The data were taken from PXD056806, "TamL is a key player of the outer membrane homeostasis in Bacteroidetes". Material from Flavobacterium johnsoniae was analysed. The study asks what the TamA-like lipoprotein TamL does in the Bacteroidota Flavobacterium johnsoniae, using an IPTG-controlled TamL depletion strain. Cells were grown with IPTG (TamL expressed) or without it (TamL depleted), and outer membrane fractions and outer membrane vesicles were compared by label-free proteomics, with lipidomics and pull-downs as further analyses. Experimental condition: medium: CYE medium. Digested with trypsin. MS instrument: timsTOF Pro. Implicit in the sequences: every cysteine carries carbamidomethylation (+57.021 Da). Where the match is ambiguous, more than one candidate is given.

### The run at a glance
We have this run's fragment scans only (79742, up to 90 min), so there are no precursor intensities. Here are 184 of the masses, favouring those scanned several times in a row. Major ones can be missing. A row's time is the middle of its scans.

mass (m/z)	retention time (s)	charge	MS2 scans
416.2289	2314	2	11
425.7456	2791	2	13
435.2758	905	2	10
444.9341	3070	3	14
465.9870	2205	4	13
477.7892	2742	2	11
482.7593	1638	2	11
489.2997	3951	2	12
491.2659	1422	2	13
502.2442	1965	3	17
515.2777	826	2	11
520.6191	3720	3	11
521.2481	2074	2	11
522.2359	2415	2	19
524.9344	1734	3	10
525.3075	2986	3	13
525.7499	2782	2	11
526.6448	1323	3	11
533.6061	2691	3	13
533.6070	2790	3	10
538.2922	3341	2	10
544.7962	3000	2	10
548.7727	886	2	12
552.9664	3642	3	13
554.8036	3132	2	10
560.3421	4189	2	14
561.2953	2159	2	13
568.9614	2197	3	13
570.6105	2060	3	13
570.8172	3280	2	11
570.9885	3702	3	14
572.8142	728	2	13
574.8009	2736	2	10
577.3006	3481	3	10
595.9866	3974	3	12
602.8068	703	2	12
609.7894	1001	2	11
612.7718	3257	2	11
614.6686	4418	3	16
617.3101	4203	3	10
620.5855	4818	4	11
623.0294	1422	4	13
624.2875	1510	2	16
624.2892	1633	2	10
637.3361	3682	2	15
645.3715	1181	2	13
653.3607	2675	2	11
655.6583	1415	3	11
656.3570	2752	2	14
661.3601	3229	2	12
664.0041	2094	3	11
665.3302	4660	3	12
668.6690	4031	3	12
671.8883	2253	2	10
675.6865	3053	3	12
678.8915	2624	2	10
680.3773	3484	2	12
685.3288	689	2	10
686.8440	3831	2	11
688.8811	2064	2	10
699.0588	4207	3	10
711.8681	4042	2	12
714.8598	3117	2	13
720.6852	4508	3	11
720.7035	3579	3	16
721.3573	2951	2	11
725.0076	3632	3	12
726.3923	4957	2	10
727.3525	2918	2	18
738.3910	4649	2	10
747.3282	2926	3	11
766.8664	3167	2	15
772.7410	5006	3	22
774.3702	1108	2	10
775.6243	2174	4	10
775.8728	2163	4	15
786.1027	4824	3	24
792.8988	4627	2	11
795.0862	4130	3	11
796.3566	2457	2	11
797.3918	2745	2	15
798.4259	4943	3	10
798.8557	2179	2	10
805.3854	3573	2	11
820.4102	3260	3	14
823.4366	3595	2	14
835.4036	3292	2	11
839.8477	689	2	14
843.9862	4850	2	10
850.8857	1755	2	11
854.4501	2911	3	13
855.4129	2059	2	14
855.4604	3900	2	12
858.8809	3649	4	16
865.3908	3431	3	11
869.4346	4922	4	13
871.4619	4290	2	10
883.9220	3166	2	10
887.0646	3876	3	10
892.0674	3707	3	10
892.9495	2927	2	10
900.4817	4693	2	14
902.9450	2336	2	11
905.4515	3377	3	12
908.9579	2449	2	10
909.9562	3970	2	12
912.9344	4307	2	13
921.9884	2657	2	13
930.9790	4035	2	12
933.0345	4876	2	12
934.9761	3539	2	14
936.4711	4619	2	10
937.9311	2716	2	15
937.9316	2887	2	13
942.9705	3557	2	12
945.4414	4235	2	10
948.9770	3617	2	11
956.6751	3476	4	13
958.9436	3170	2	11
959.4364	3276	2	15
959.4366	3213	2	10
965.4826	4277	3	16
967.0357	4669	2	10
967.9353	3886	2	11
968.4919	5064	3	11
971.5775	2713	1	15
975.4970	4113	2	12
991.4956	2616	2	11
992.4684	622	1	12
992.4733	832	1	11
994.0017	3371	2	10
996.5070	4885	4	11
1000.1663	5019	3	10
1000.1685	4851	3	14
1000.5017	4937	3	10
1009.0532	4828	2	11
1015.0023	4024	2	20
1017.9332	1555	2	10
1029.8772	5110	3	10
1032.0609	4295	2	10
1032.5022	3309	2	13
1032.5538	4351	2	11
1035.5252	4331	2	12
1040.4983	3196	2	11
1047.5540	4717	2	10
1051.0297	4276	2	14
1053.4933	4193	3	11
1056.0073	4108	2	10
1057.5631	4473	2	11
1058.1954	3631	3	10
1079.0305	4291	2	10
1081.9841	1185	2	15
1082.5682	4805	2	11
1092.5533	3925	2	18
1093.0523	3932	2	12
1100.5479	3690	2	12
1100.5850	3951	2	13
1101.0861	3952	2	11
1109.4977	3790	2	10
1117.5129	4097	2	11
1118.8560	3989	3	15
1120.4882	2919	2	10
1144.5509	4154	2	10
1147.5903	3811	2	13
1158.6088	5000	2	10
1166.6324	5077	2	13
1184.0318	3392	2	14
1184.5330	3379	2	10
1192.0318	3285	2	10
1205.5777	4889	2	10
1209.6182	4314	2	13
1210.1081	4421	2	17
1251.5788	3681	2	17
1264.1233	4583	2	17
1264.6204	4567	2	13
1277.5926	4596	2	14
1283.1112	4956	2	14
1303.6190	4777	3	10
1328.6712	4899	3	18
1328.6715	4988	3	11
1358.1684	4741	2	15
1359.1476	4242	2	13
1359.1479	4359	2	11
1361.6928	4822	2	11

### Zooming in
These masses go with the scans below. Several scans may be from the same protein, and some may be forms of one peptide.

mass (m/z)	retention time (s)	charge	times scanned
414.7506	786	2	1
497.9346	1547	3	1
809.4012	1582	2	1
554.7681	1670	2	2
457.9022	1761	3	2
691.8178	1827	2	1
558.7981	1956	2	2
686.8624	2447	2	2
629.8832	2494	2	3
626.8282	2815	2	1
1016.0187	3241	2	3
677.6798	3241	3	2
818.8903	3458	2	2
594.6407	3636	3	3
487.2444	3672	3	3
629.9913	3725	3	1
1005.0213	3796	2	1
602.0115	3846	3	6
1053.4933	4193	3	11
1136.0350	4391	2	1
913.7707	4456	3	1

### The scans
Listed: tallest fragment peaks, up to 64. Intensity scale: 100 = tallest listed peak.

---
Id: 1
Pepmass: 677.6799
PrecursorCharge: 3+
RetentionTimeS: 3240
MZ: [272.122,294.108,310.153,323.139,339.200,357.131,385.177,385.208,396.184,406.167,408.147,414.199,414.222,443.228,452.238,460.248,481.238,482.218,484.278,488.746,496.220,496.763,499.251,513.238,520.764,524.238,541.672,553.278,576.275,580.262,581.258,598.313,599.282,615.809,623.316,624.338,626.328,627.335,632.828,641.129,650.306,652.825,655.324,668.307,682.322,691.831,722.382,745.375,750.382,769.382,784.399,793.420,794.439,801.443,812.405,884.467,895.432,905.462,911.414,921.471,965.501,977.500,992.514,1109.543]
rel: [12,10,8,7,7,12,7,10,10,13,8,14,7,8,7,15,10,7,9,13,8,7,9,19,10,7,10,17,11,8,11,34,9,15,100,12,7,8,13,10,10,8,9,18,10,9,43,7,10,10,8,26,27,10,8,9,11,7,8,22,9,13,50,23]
Explained peaks:
* 460.248 = y4
* 623.316 = y5
* 722.382 = y6
* 793.420 = y7
* 921.471 = y8
* 992.514 = y9
* 496.763 = y9²⁺
* 272.122 = b3
* 385.208 = b4
* 499.251 = b5
* 598.313 = b6
* 443.228 = y4-NH3
* 481.238 = b5-H2O
* 482.218 = b5-NH3
Top hit: GDVINVNAQQAQAVYQNAK [99%]
Protein: RND family efflux transporter, MFP subunit (SAMN05444388_101683, A0A1M5H362)

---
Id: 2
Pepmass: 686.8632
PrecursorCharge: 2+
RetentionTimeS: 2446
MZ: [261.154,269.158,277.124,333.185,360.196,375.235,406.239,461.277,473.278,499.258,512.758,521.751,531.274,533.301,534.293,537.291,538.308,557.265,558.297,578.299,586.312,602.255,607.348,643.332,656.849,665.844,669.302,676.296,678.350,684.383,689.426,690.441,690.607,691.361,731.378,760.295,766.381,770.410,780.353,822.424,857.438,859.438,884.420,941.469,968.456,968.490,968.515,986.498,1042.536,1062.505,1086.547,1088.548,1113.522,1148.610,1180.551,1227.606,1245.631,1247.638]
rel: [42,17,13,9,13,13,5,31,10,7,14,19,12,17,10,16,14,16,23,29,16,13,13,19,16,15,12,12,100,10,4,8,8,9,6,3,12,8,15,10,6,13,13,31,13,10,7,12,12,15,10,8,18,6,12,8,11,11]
Explained peaks:
* 607.348 = y5
* 770.410 = y6
* 857.438 = y7
* 1086.547 = y9
* 766.381 = b7
* 521.751 = b9²⁺
* 1113.522 = b10
* 557.265 = b10²⁺
* 1227.606 = y11-NH3
* 269.158 = b3-H2O
* 499.258 = b5-NH3
* 678.350 = prec-NH3²⁺
Top hit: KGTTQSYFEALK [99%]
Protein: Multicopper oxidase, type 3 (Fjoh_0192, A5FNJ2)

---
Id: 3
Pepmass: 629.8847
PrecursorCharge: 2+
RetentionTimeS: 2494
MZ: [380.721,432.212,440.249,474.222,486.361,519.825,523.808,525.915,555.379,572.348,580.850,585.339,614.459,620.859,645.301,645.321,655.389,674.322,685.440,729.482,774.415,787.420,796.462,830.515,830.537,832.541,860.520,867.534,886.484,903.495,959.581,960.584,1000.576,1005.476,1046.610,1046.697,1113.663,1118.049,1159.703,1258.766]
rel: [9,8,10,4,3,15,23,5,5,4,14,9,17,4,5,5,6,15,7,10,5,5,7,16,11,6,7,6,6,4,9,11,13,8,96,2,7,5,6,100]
Explained peaks:
* 486.361 = y4
* 614.459 = y5
* 729.482 = y6
* 830.537 = y7
* 959.581 = y8
* 1046.610 = y9
* 523.808 = y9²⁺
* 1159.703 = y10
* 645.301 = b6
* 886.484 = b8
* 1258.766 = prec
* 474.222 = internal ETDK
Top hit: VISETDKILIK [99%]
Protein: Multicopper oxidase, type 3 (Fjoh_0192, A5FNJ2)

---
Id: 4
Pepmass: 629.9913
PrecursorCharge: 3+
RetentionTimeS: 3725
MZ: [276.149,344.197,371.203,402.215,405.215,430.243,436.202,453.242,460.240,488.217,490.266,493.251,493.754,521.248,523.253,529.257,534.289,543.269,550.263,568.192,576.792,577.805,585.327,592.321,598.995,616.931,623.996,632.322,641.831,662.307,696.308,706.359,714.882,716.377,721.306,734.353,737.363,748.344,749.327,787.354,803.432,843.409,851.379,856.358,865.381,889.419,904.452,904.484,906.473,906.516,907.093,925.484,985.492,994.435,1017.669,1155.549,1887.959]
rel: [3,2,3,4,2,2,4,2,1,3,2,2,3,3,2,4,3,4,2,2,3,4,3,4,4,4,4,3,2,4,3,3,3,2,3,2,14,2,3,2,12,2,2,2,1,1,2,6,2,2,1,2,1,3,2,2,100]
Explained peaks:
* 460.240 = y4
* 803.432 = y7
* 402.215 = y7²⁺
* 904.484 = y8
* 577.805 = y10²⁺
* 371.203 = b3
* 734.353 = b6
* 436.202 = b7²⁺
* 543.269 = b9²⁺
* 632.322 = b11-H2O²⁺
* 706.359 = b12-NH3²⁺
* 623.996 = prec-H2O³⁺
* 1887.959 = prec
Top hit: DRVSFEHLTPVFPSEK [90%]
Protein: Transcription termination factor Rho (rho, A0A1J7BM18)

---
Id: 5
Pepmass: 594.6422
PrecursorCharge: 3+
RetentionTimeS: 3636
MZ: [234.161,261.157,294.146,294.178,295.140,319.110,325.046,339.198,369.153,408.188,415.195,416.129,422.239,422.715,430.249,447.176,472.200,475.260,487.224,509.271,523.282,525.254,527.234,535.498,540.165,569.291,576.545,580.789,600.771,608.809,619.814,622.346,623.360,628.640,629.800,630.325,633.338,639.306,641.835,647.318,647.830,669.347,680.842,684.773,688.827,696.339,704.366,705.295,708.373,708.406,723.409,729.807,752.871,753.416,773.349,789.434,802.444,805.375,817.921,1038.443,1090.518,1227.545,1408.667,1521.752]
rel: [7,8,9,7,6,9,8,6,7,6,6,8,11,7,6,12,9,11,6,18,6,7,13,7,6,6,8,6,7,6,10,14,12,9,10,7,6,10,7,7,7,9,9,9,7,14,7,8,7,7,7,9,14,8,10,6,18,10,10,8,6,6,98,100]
Explained peaks:
* 294.178 = y2
* 422.239 = y3
* 509.271 = y4
* 622.346 = y5
* 647.318 = y11²⁺
* 1408.667 = y12
* 1521.752 = y13
* 817.921 = y14²⁺
* 261.157 = b2
* 580.789 = b10²⁺
* 680.842 = b12²⁺
* 1090.518 = y9-H2O
* 696.339 = y12-NH3²⁺
* 752.871 = y13-NH3²⁺
* 415.195 = internal N[+0.9840]GKN
Top hit: FLIN[+0.9840]GKNEDQLSQFK [95%]
Protein: Multicopper oxidase, type 3 (Fjoh_0192, A5FNJ2)

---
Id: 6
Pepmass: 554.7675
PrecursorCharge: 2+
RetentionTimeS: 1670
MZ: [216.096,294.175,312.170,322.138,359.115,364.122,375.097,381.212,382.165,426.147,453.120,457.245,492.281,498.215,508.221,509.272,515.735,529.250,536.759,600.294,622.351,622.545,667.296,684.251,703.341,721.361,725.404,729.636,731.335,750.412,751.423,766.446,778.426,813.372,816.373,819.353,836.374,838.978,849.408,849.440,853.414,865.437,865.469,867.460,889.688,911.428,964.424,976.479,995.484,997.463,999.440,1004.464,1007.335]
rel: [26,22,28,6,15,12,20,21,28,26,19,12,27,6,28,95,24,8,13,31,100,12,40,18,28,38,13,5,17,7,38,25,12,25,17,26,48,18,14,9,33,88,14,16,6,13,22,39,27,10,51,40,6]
Compared with scan 5, the neutral mass is about 673.38 Da lighter. Recurring here: scan 5's y2, y4 and y5.
Explained peaks:
* 294.175 = y2
* 509.272 = y4
* 622.351 = y5
* 750.412 = y6
* 865.437 = y7
* 359.115 = b3
* 976.479 = y8-H2O
* 216.096 = a2
Top hit: NEDQLSQFK [99%]
Protein: Multicopper oxidase, type 3 (Fjoh_0192, A5FNJ2)

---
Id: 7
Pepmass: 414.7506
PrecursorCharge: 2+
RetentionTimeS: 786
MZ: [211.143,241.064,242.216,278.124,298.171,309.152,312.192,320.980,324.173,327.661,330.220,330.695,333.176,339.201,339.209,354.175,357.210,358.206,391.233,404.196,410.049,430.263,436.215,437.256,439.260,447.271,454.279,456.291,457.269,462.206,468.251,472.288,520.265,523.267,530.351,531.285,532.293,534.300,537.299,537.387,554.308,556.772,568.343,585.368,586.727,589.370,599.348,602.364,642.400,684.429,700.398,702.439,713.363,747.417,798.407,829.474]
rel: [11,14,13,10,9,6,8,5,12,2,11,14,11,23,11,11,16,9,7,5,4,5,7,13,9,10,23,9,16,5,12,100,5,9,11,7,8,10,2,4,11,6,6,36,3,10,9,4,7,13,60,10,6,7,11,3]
Explained peaks:
* 472.288 = y4
* 585.368 = y5
* 700.398 = y6
* 357.210 = b3
* 358.206 = y3-NH3
* 454.279 = y4-H2O
* 568.343 = y5-NH3
* 339.201 = b3-H2O
* 211.143 = internal IP
Top hit: KDIPLSR [85%]
Protein: Multicopper oxidase, type 3 (Fjoh_0192, A5FNJ2)

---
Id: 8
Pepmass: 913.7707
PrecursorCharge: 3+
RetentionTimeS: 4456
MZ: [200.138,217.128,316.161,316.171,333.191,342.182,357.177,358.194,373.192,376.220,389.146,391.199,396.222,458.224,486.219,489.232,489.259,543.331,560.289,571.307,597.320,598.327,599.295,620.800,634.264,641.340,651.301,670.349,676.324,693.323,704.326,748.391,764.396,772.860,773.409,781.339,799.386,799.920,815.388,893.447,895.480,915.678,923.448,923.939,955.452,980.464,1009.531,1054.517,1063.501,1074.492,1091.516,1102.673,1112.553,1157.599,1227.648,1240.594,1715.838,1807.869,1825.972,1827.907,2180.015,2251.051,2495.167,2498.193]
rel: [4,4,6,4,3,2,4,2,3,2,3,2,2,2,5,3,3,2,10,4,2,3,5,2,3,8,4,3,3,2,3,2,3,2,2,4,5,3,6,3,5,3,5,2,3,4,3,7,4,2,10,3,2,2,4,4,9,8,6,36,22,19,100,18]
Explained peaks:
* 641.340 = y5
* 955.452 = y8
* 1054.517 = y9
* 1240.594 = y11
* 620.800 = y11²⁺
* 923.448 = y16²⁺
* 980.464 = y17²⁺
* 2180.015 = y19
* 2251.051 = y20
* 2495.167 = y22
* 342.182 = b3
* 489.259 = b4
* 560.289 = b5
* 693.323 = y12-H2O²⁺
* 599.295 = b6-H2O
Top hit: MLPFAGYNMPITYEGVNAEHETVR [90%]
Protein: Aminomethyltransferase (gcvT, A0A1M7BDJ6)

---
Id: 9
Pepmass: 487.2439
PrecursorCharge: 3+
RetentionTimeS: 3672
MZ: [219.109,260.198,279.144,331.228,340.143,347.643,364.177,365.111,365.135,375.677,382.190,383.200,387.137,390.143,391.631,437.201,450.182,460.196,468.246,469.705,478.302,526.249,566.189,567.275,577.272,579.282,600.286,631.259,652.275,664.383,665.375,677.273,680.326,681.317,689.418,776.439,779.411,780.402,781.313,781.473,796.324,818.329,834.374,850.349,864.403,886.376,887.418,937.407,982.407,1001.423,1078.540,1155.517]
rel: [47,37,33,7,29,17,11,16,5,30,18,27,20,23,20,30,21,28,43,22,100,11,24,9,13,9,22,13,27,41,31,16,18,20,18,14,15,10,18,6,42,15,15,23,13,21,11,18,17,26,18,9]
Explained peaks:
* 260.198 = y2
* 331.228 = y3
* 478.302 = y4
* 664.383 = y5
* 779.411 = y6
* 1078.540 = y9
* 382.190 = b3
* 567.275 = b5
* 681.317 = b6
* 982.407 = b8
* 364.177 = b3-H2O
Top hit: MLHNANDWFAIK [99%]
Protein: Multicopper oxidase, type 3 (Fjoh_0192, A5FNJ2)

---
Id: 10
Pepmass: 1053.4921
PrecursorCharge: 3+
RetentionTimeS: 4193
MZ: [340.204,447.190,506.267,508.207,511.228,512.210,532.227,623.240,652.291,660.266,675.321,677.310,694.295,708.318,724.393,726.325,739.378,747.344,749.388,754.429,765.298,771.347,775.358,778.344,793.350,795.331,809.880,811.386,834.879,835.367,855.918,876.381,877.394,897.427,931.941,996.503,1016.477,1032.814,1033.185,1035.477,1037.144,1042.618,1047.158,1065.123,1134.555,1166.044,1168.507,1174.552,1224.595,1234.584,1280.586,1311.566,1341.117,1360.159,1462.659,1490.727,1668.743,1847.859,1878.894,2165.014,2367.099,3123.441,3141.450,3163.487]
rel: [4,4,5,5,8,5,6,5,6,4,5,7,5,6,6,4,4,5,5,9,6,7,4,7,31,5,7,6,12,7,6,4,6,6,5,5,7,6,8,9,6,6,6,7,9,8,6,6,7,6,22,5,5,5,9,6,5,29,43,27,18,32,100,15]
Explained peaks: -
Top hit: unassigned

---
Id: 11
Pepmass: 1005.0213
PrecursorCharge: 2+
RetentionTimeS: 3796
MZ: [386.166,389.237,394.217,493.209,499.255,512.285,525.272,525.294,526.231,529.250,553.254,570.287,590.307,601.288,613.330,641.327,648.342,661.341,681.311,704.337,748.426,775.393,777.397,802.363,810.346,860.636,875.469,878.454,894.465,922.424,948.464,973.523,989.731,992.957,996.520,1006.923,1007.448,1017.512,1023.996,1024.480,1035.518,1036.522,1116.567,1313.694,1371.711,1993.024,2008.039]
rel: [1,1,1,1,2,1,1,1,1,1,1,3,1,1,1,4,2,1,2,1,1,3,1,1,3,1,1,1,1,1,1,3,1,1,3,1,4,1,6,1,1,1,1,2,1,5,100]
Explained peaks:
* 389.237 = y3
* 590.307 = y5
* 661.341 = y6
* 775.393 = y7
* 973.523 = y9
* 922.424 = b7
* 1035.518 = b8
* 1017.512 = b8-H2O
* 1116.567 = b9-H2O
* 1036.522 = b8 13C
Top hit: MKEEQYLLVVNASNIEK with an M+1 precursor [85%]

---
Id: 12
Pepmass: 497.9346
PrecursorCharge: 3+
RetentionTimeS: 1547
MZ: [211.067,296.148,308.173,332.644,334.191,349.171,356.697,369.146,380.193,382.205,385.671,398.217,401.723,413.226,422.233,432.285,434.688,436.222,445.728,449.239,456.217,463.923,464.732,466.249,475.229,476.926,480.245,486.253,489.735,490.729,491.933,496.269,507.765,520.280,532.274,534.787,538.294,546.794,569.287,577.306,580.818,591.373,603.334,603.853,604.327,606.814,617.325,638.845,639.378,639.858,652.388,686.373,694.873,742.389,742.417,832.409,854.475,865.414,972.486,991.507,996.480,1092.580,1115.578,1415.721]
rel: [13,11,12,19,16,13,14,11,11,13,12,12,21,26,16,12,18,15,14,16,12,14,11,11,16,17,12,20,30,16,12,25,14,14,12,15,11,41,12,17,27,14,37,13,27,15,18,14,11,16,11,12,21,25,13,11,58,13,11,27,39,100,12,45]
Explained peaks:
* 604.327 = y6
* 854.475 = y8
* 496.269 = y9²⁺
* 1092.580 = y10
* 546.794 = y10²⁺
* 603.334 = y11²⁺
* 638.845 = y12²⁺
* 382.205 = b4-H2O
* 436.222 = b8-NH3²⁺
* 491.933 = prec-H2O³⁺
* 380.193 = internal IHE
Top hit: NTALTHIHESLGAK [90%]
Protein: Aminomethyltransferase (gcvT, A0A1M7BDJ6)

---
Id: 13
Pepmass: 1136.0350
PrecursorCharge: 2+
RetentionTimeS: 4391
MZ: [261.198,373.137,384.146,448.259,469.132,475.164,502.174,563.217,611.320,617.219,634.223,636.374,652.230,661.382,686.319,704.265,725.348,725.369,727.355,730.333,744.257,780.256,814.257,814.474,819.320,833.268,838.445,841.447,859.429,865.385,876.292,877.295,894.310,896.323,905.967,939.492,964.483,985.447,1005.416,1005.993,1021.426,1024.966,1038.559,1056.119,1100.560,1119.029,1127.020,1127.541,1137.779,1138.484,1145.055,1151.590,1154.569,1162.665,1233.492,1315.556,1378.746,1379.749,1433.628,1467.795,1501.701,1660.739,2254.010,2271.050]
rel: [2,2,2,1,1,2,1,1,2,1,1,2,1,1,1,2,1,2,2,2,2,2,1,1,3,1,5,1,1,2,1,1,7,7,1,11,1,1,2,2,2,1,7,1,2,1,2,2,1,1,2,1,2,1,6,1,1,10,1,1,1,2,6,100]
Explained peaks:
* 448.259 = y4
* 611.320 = y5
* 725.369 = y6
* 838.445 = y7
* 939.492 = y8
* 1038.559 = y9
* 1005.993 = y18²⁺
* 780.256 = b7
* 894.310 = b8
* 1233.492 = b11
* 1433.628 = b13
* 1660.739 = b15
* 876.292 = b8-H2O
* 877.295 = b8-NH3
* 1315.556 = b12-NH3
* 1127.020 = prec-H2O²⁺
* 2271.050 = prec
Top hit: MESDSTENPEIVTLNYGMLK [90%]
Protein: Multicopper oxidase, type 3 (Fjoh_0192, A5FNJ2)

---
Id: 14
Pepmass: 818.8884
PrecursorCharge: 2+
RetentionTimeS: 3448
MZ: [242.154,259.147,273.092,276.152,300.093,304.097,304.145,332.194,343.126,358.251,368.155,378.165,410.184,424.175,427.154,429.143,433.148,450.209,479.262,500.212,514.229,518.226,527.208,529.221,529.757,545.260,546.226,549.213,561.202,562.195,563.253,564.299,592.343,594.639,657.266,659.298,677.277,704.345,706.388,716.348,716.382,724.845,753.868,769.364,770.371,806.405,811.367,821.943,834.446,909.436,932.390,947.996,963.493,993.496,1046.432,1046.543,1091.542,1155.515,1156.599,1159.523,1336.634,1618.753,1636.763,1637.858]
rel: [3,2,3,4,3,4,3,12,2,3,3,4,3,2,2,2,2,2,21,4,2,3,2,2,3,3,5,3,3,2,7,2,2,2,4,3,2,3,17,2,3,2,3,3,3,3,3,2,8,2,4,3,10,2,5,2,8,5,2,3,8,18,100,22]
Explained peaks:
* 332.194 = y3
* 479.262 = y4
* 592.343 = y5
* 706.388 = y6
* 834.446 = y7
* 963.493 = y8
* 1091.542 = y9
* 724.845 = y12²⁺
* 546.226 = b5
* 659.298 = y11-H2O²⁺
* 716.348 = y12-NH3²⁺
* 657.266 = b6-NH3
* 518.226 = a5
* 1636.763 = prec
* 500.212 = internal QEQN
Top hit: MGIDEQEQNLFGQK [99%]
Protein: Multicopper oxidase, type 3 (Fjoh_0192, A5FNJ2)

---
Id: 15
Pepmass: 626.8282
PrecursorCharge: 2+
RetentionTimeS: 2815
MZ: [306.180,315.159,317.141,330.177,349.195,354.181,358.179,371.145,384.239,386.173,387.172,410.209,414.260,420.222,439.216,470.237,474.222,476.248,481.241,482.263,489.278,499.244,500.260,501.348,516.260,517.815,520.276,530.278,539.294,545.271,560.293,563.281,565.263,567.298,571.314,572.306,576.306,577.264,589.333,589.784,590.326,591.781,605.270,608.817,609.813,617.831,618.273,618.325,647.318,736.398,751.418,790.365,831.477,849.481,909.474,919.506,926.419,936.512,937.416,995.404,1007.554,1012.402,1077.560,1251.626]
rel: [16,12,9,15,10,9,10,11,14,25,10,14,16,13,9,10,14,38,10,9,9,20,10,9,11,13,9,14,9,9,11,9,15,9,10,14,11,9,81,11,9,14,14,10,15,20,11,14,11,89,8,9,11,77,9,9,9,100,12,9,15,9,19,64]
Explained peaks:
* 476.248 = y5
* 589.333 = y6
* 736.398 = y7
* 849.481 = y8
* 936.512 = y9
* 1007.554 = y10
* 576.306 = y12²⁺
* 317.141 = b4
* 571.314 = y6-H2O
* 572.306 = y6-NH3
* 831.477 = y8-H2O
* 1077.560 = y11-NH3
* 567.298 = y12-H2O²⁺
* 386.173 = b5-H2O
* 499.244 = b6-H2O
* 617.831 = prec-H2O²⁺
* 618.325 = prec-NH3²⁺
Top hit: TGSASLFLGNGTK [99%]
Protein: Multicopper oxidase, type 3 (Fjoh_0192, A5FNJ2)

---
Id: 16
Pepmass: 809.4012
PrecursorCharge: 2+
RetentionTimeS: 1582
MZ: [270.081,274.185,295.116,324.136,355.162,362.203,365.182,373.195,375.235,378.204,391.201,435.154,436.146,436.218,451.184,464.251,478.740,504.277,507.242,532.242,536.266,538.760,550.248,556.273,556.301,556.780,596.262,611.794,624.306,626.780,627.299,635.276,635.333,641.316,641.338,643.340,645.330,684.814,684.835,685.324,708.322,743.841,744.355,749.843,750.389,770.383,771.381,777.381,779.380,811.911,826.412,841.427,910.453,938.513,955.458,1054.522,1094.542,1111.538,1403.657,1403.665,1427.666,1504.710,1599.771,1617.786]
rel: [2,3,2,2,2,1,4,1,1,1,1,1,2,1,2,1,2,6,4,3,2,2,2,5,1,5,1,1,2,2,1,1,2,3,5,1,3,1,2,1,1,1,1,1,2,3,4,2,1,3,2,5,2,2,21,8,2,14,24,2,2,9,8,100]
Against scan 8, the neutral mass is about 1121.50 Da lighter. Recurring here: scan 8's y5, y8 and y9.
Explained peaks:
* 274.185 = y2
* 375.235 = y3
* 504.277 = y4
* 641.338 = y5
* 770.383 = y6
* 841.427 = y7
* 955.458 = y8
* 1054.522 = y9
* 1111.538 = y10
* 556.273 = y10²⁺
* 1403.657 = y12
* 1504.710 = y13
* 378.204 = b3
* 507.242 = b4
* 777.381 = b7
* 624.306 = y5-NH3
* 1094.542 = y10-NH3
* 611.794 = y11-H2O²⁺
* 743.841 = y13-H2O²⁺
* 744.355 = y13-NH3²⁺
* 645.330 = b6-H2O
* 1617.786 = prec
* 451.184 = internal TYEG
Top hit: ITYEGVNAEHETVR [99%]
Protein: Aminomethyltransferase (gcvT, A0A1M7BDJ6)

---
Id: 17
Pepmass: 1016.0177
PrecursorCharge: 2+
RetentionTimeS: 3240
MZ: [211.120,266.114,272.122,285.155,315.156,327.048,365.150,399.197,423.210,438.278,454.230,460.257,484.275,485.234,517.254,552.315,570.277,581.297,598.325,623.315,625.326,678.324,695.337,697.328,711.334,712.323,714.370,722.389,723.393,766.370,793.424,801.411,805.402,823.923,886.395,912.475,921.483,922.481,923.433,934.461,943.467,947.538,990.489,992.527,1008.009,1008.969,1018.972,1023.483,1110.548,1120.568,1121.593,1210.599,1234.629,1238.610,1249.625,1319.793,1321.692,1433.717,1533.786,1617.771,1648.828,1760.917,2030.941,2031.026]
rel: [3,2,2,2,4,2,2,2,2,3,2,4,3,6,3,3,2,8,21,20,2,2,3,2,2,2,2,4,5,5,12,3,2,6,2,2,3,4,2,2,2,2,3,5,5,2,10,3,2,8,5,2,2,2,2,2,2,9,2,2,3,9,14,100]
Same neutral mass as scan 1, at another charge and at about the same time. The peaks in common include scan 1's b3, b6, y4, y5, y6, y7, y8 and y9.
Explained peaks:
* 460.257 = y4
* 623.315 = y5
* 722.389 = y6
* 793.424 = y7
* 921.483 = y8
* 992.527 = y9
* 1120.568 = y10
* 1433.717 = y13
* 823.923 = y15²⁺
* 272.122 = b3
* 598.325 = b6
* 1110.548 = b11
* 1238.610 = b12
* 581.297 = b6-NH3
* 695.337 = b7-NH3
* 766.370 = b8-NH3
* 2031.026 = prec
* 285.155 = internal VNA
* 399.197 = internal NVNA
Top hit: GDVINVNAQQAQAVYQNAK [99%]
Protein: RND family efflux transporter, MFP subunit (SAMN05444388_101683, A0A1M5H362)

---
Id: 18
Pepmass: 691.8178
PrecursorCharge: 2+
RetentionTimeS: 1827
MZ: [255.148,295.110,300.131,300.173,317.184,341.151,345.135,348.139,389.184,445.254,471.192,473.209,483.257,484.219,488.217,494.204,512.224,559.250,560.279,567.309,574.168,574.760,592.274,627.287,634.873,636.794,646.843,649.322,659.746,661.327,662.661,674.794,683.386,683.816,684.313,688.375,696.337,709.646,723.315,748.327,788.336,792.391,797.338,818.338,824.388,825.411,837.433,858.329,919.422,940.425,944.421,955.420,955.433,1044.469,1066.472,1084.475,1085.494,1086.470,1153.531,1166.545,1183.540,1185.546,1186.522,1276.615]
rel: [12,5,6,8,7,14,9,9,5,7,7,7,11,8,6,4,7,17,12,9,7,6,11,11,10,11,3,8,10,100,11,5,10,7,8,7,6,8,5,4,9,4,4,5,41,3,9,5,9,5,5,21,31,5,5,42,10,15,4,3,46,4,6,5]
Explained peaks:
* 445.254 = y4
* 560.279 = y5
* 661.327 = y6
* 824.388 = y7
* 955.433 = y8
* 1084.475 = y9
* 1183.540 = y10
* 592.274 = y10²⁺
* 559.250 = b5
* 1066.472 = y9-H2O
* 295.110 = internal MY
* 488.217 = internal QVEM
Top hit: AQVEMYTDGNVR [99%]
Protein: Multicopper oxidase, type 3 (Fjoh_0192, A5FNJ2)

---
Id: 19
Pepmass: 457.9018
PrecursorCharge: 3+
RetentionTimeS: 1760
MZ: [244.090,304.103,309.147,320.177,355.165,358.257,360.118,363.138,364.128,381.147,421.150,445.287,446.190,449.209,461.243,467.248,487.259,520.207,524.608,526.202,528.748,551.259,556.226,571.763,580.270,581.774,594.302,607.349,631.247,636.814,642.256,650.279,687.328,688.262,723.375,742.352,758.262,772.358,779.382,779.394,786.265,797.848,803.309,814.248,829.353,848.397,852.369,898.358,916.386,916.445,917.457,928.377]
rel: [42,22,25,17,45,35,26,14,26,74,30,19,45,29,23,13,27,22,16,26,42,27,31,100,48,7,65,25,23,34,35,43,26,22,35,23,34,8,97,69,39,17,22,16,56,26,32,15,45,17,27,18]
Explained peaks:
* 607.349 = y5
* 779.394 = y7
* 916.445 = y8
* 580.270 = y10²⁺
* 636.814 = y11²⁺
* 571.763 = y10-NH3²⁺
Top hit: VLNEHGDYSPLK [90%]
Protein: Multicopper oxidase, type 3 (Fjoh_0192, A5FNJ2)

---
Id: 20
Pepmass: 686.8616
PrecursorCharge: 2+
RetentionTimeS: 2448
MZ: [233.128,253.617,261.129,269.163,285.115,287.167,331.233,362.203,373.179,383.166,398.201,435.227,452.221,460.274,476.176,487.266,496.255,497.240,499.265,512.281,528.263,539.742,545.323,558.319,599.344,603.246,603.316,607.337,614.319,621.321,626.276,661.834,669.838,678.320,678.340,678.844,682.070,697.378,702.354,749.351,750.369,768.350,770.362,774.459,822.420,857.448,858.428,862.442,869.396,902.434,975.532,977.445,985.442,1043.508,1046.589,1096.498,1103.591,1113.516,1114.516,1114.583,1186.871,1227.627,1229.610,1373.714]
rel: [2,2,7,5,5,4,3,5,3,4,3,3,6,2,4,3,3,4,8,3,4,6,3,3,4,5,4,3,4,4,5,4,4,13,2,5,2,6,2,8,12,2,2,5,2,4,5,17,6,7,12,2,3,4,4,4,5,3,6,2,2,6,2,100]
The same precursor as scan 2 and at about the same time. Recurring here: that scan's b10, y5 and y7.
Explained peaks:
* 331.233 = y3
* 460.274 = y4
* 607.337 = y5
* 857.448 = y7
* 287.167 = b3
* 603.316 = b6
* 1113.516 = b10
* 269.163 = b3-H2O
* 749.351 = b7-NH3
* 1096.498 = b10-NH3
* 678.340 = prec-NH3²⁺
Top hit: KGTTQSYFEALK [90%]
Protein: Multicopper oxidase, type 3 (Fjoh_0192, A5FNJ2)

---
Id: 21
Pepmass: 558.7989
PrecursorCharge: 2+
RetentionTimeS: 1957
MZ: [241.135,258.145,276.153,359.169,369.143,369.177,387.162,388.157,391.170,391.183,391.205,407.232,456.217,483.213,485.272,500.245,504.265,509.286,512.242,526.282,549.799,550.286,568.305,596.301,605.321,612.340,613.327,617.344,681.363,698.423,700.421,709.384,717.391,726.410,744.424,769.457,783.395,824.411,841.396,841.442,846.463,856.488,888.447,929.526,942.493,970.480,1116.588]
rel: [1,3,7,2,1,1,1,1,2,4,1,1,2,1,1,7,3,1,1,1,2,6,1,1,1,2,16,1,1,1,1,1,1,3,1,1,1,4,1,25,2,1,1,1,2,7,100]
Explained peaks:
* 276.153 = y2
* 391.183 = y3
* 504.265 = y4
* 617.344 = y5
* 387.162 = b3
* 500.245 = b4
* 613.327 = b5
* 726.410 = b6
* 841.442 = b7
* 970.480 = b8
* 258.145 = y2-H2O
* 942.493 = y8-H2O
* 483.213 = b4-NH3
* 596.301 = b5-NH3
* 709.384 = b6-NH3
* 824.411 = b7-NH3
* 359.169 = a3
* 549.799 = prec-H2O²⁺
* 550.286 = prec-NH3²⁺
* 1116.588 = prec
Top hit: RDDLLLDEK [99%]
Protein: Transcription termination factor Rho (rho, A0A1J7BM18)

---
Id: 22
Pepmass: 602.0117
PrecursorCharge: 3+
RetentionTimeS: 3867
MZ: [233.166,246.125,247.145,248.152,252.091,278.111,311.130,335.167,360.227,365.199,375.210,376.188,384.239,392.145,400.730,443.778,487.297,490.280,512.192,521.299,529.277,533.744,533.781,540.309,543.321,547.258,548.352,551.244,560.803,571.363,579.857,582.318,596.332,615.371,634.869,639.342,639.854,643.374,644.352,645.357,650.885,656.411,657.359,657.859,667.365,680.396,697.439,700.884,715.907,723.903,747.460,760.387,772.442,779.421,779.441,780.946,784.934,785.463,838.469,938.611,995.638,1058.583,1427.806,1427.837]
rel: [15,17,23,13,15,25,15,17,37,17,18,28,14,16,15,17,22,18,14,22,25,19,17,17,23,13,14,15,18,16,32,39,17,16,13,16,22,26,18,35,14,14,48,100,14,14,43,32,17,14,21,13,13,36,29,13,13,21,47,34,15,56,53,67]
Explained peaks:
* 487.297 = y5
* 697.439 = y7
* 938.611 = y9
* 995.638 = y10
* 579.857 = y11²⁺
* 615.371 = y12²⁺
* 650.885 = y13²⁺
* 779.441 = y16²⁺
* 247.145 = b2
* 376.188 = b3
* 680.396 = y7-NH3
* 596.332 = prec-NH3³⁺
Top hit: VFEAGAAYGIKPIGLAAR [99%]
Protein: Aminomethyltransferase (gcvT, A0A1M7BDJ6)

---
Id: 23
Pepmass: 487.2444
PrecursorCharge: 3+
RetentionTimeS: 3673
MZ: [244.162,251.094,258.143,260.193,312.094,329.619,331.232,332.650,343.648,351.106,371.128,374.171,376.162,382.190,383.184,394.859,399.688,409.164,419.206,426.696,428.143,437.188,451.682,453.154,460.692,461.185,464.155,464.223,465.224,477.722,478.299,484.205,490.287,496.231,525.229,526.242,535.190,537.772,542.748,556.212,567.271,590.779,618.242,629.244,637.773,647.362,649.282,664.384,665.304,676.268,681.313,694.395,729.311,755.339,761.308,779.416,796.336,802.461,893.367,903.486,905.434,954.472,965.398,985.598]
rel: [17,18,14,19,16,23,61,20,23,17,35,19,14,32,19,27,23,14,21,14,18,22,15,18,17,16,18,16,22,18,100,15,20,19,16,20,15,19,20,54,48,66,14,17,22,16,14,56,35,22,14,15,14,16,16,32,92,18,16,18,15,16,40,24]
The same precursor as scan 9 and at about the same time. The peaks in common include that scan's b3, b5, b6, y2, y3, y4, y5 and y6.
Explained peaks:
* 260.193 = y2
* 331.232 = y3
* 478.299 = y4
* 664.384 = y5
* 779.416 = y6
* 382.190 = b3
* 496.231 = b4
* 567.271 = b5
* 681.313 = b6
* 796.336 = b7
* 647.362 = y5-NH3
* 332.650 = b6-NH3²⁺
* 965.398 = b8-NH3
* 437.188 = internal HNAN
Top hit: MLHNANDWFAIK [99%]
Protein: Multicopper oxidase, type 3 (Fjoh_0192, A5FNJ2)

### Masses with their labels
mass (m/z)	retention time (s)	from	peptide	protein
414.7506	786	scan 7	KDIPLSR	Multicopper oxidase, type 3 (A5FNJ2)
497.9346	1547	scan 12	NTALTHIHESLGAK	gcvT
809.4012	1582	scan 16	ITYEGVNAEHETVR	gcvT
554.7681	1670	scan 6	NEDQLSQFK	Multicopper oxidase, type 3 (A5FNJ2)
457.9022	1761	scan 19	VLNEHGDYSPLK	Multicopper oxidase, type 3 (A5FNJ2)
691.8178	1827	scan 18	AQVEMYTDGNVR	Multicopper oxidase, type 3 (A5FNJ2)
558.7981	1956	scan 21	RDDLLLDEK	rho
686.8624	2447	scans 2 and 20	KGTTQSYFEALK	Multicopper oxidase, type 3 (A5FNJ2)
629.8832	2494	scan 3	VISETDKILIK	Multicopper oxidase, type 3 (A5FNJ2)
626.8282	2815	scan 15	TGSASLFLGNGTK	Multicopper oxidase, type 3 (A5FNJ2)
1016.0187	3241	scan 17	GDVINVNAQQAQAVYQNAK	RND family efflux transporter, MFP subunit (A0A1M5H362)
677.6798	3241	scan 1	GDVINVNAQQAQAVYQNAK	RND family efflux transporter, MFP subunit (A0A1M5H362)
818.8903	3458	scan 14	MGIDEQEQNLFGQK	Multicopper oxidase, type 3 (A5FNJ2)
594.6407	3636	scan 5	FLIN[+0.9840]GKNEDQLSQFK	Multicopper oxidase, type 3 (A5FNJ2)
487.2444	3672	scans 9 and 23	MLHNANDWFAIK	Multicopper oxidase, type 3 (A5FNJ2)
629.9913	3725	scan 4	DRVSFEHLTPVFPSEK	rho
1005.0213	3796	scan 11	MKEEQYLLVVNASNIEK with an M+1 precursor	-
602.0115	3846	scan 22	VFEAGAAYGIKPIGLAAR	gcvT
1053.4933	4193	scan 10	unknown	-
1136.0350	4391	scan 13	MESDSTENPEIVTLNYGMLK	Multicopper oxidase, type 3 (A5FNJ2)
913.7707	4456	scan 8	MLPFAGYNMPITYEGVNAEHETVR	gcvT

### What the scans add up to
- Scans 2, 3, 5, 6, 7, 9, 13, 14, 15, 18, 19, 20 and 23: 11 peptides of Multicopper oxidase, type 3 (Fjoh_0192, A5FNJ2). These scans cover residues 174-197, 225-239, 315-327, 400-419, 454-464, 492-503, 641-654, 677-688 and 694-700 of its 746 residues.
- Scans 4 and 21: 2 peptides of Transcription termination factor Rho (rho, A0A1J7BM18). These scans cover residues 316-331 and 551-559 of its 602 residues.
- Scans 8, 12, 16 and 22: 4 peptides of Aminomethyltransferase (gcvT, A0A1M7BDJ6). These scans cover residues 3-40 and 210-227 of its 360 residues.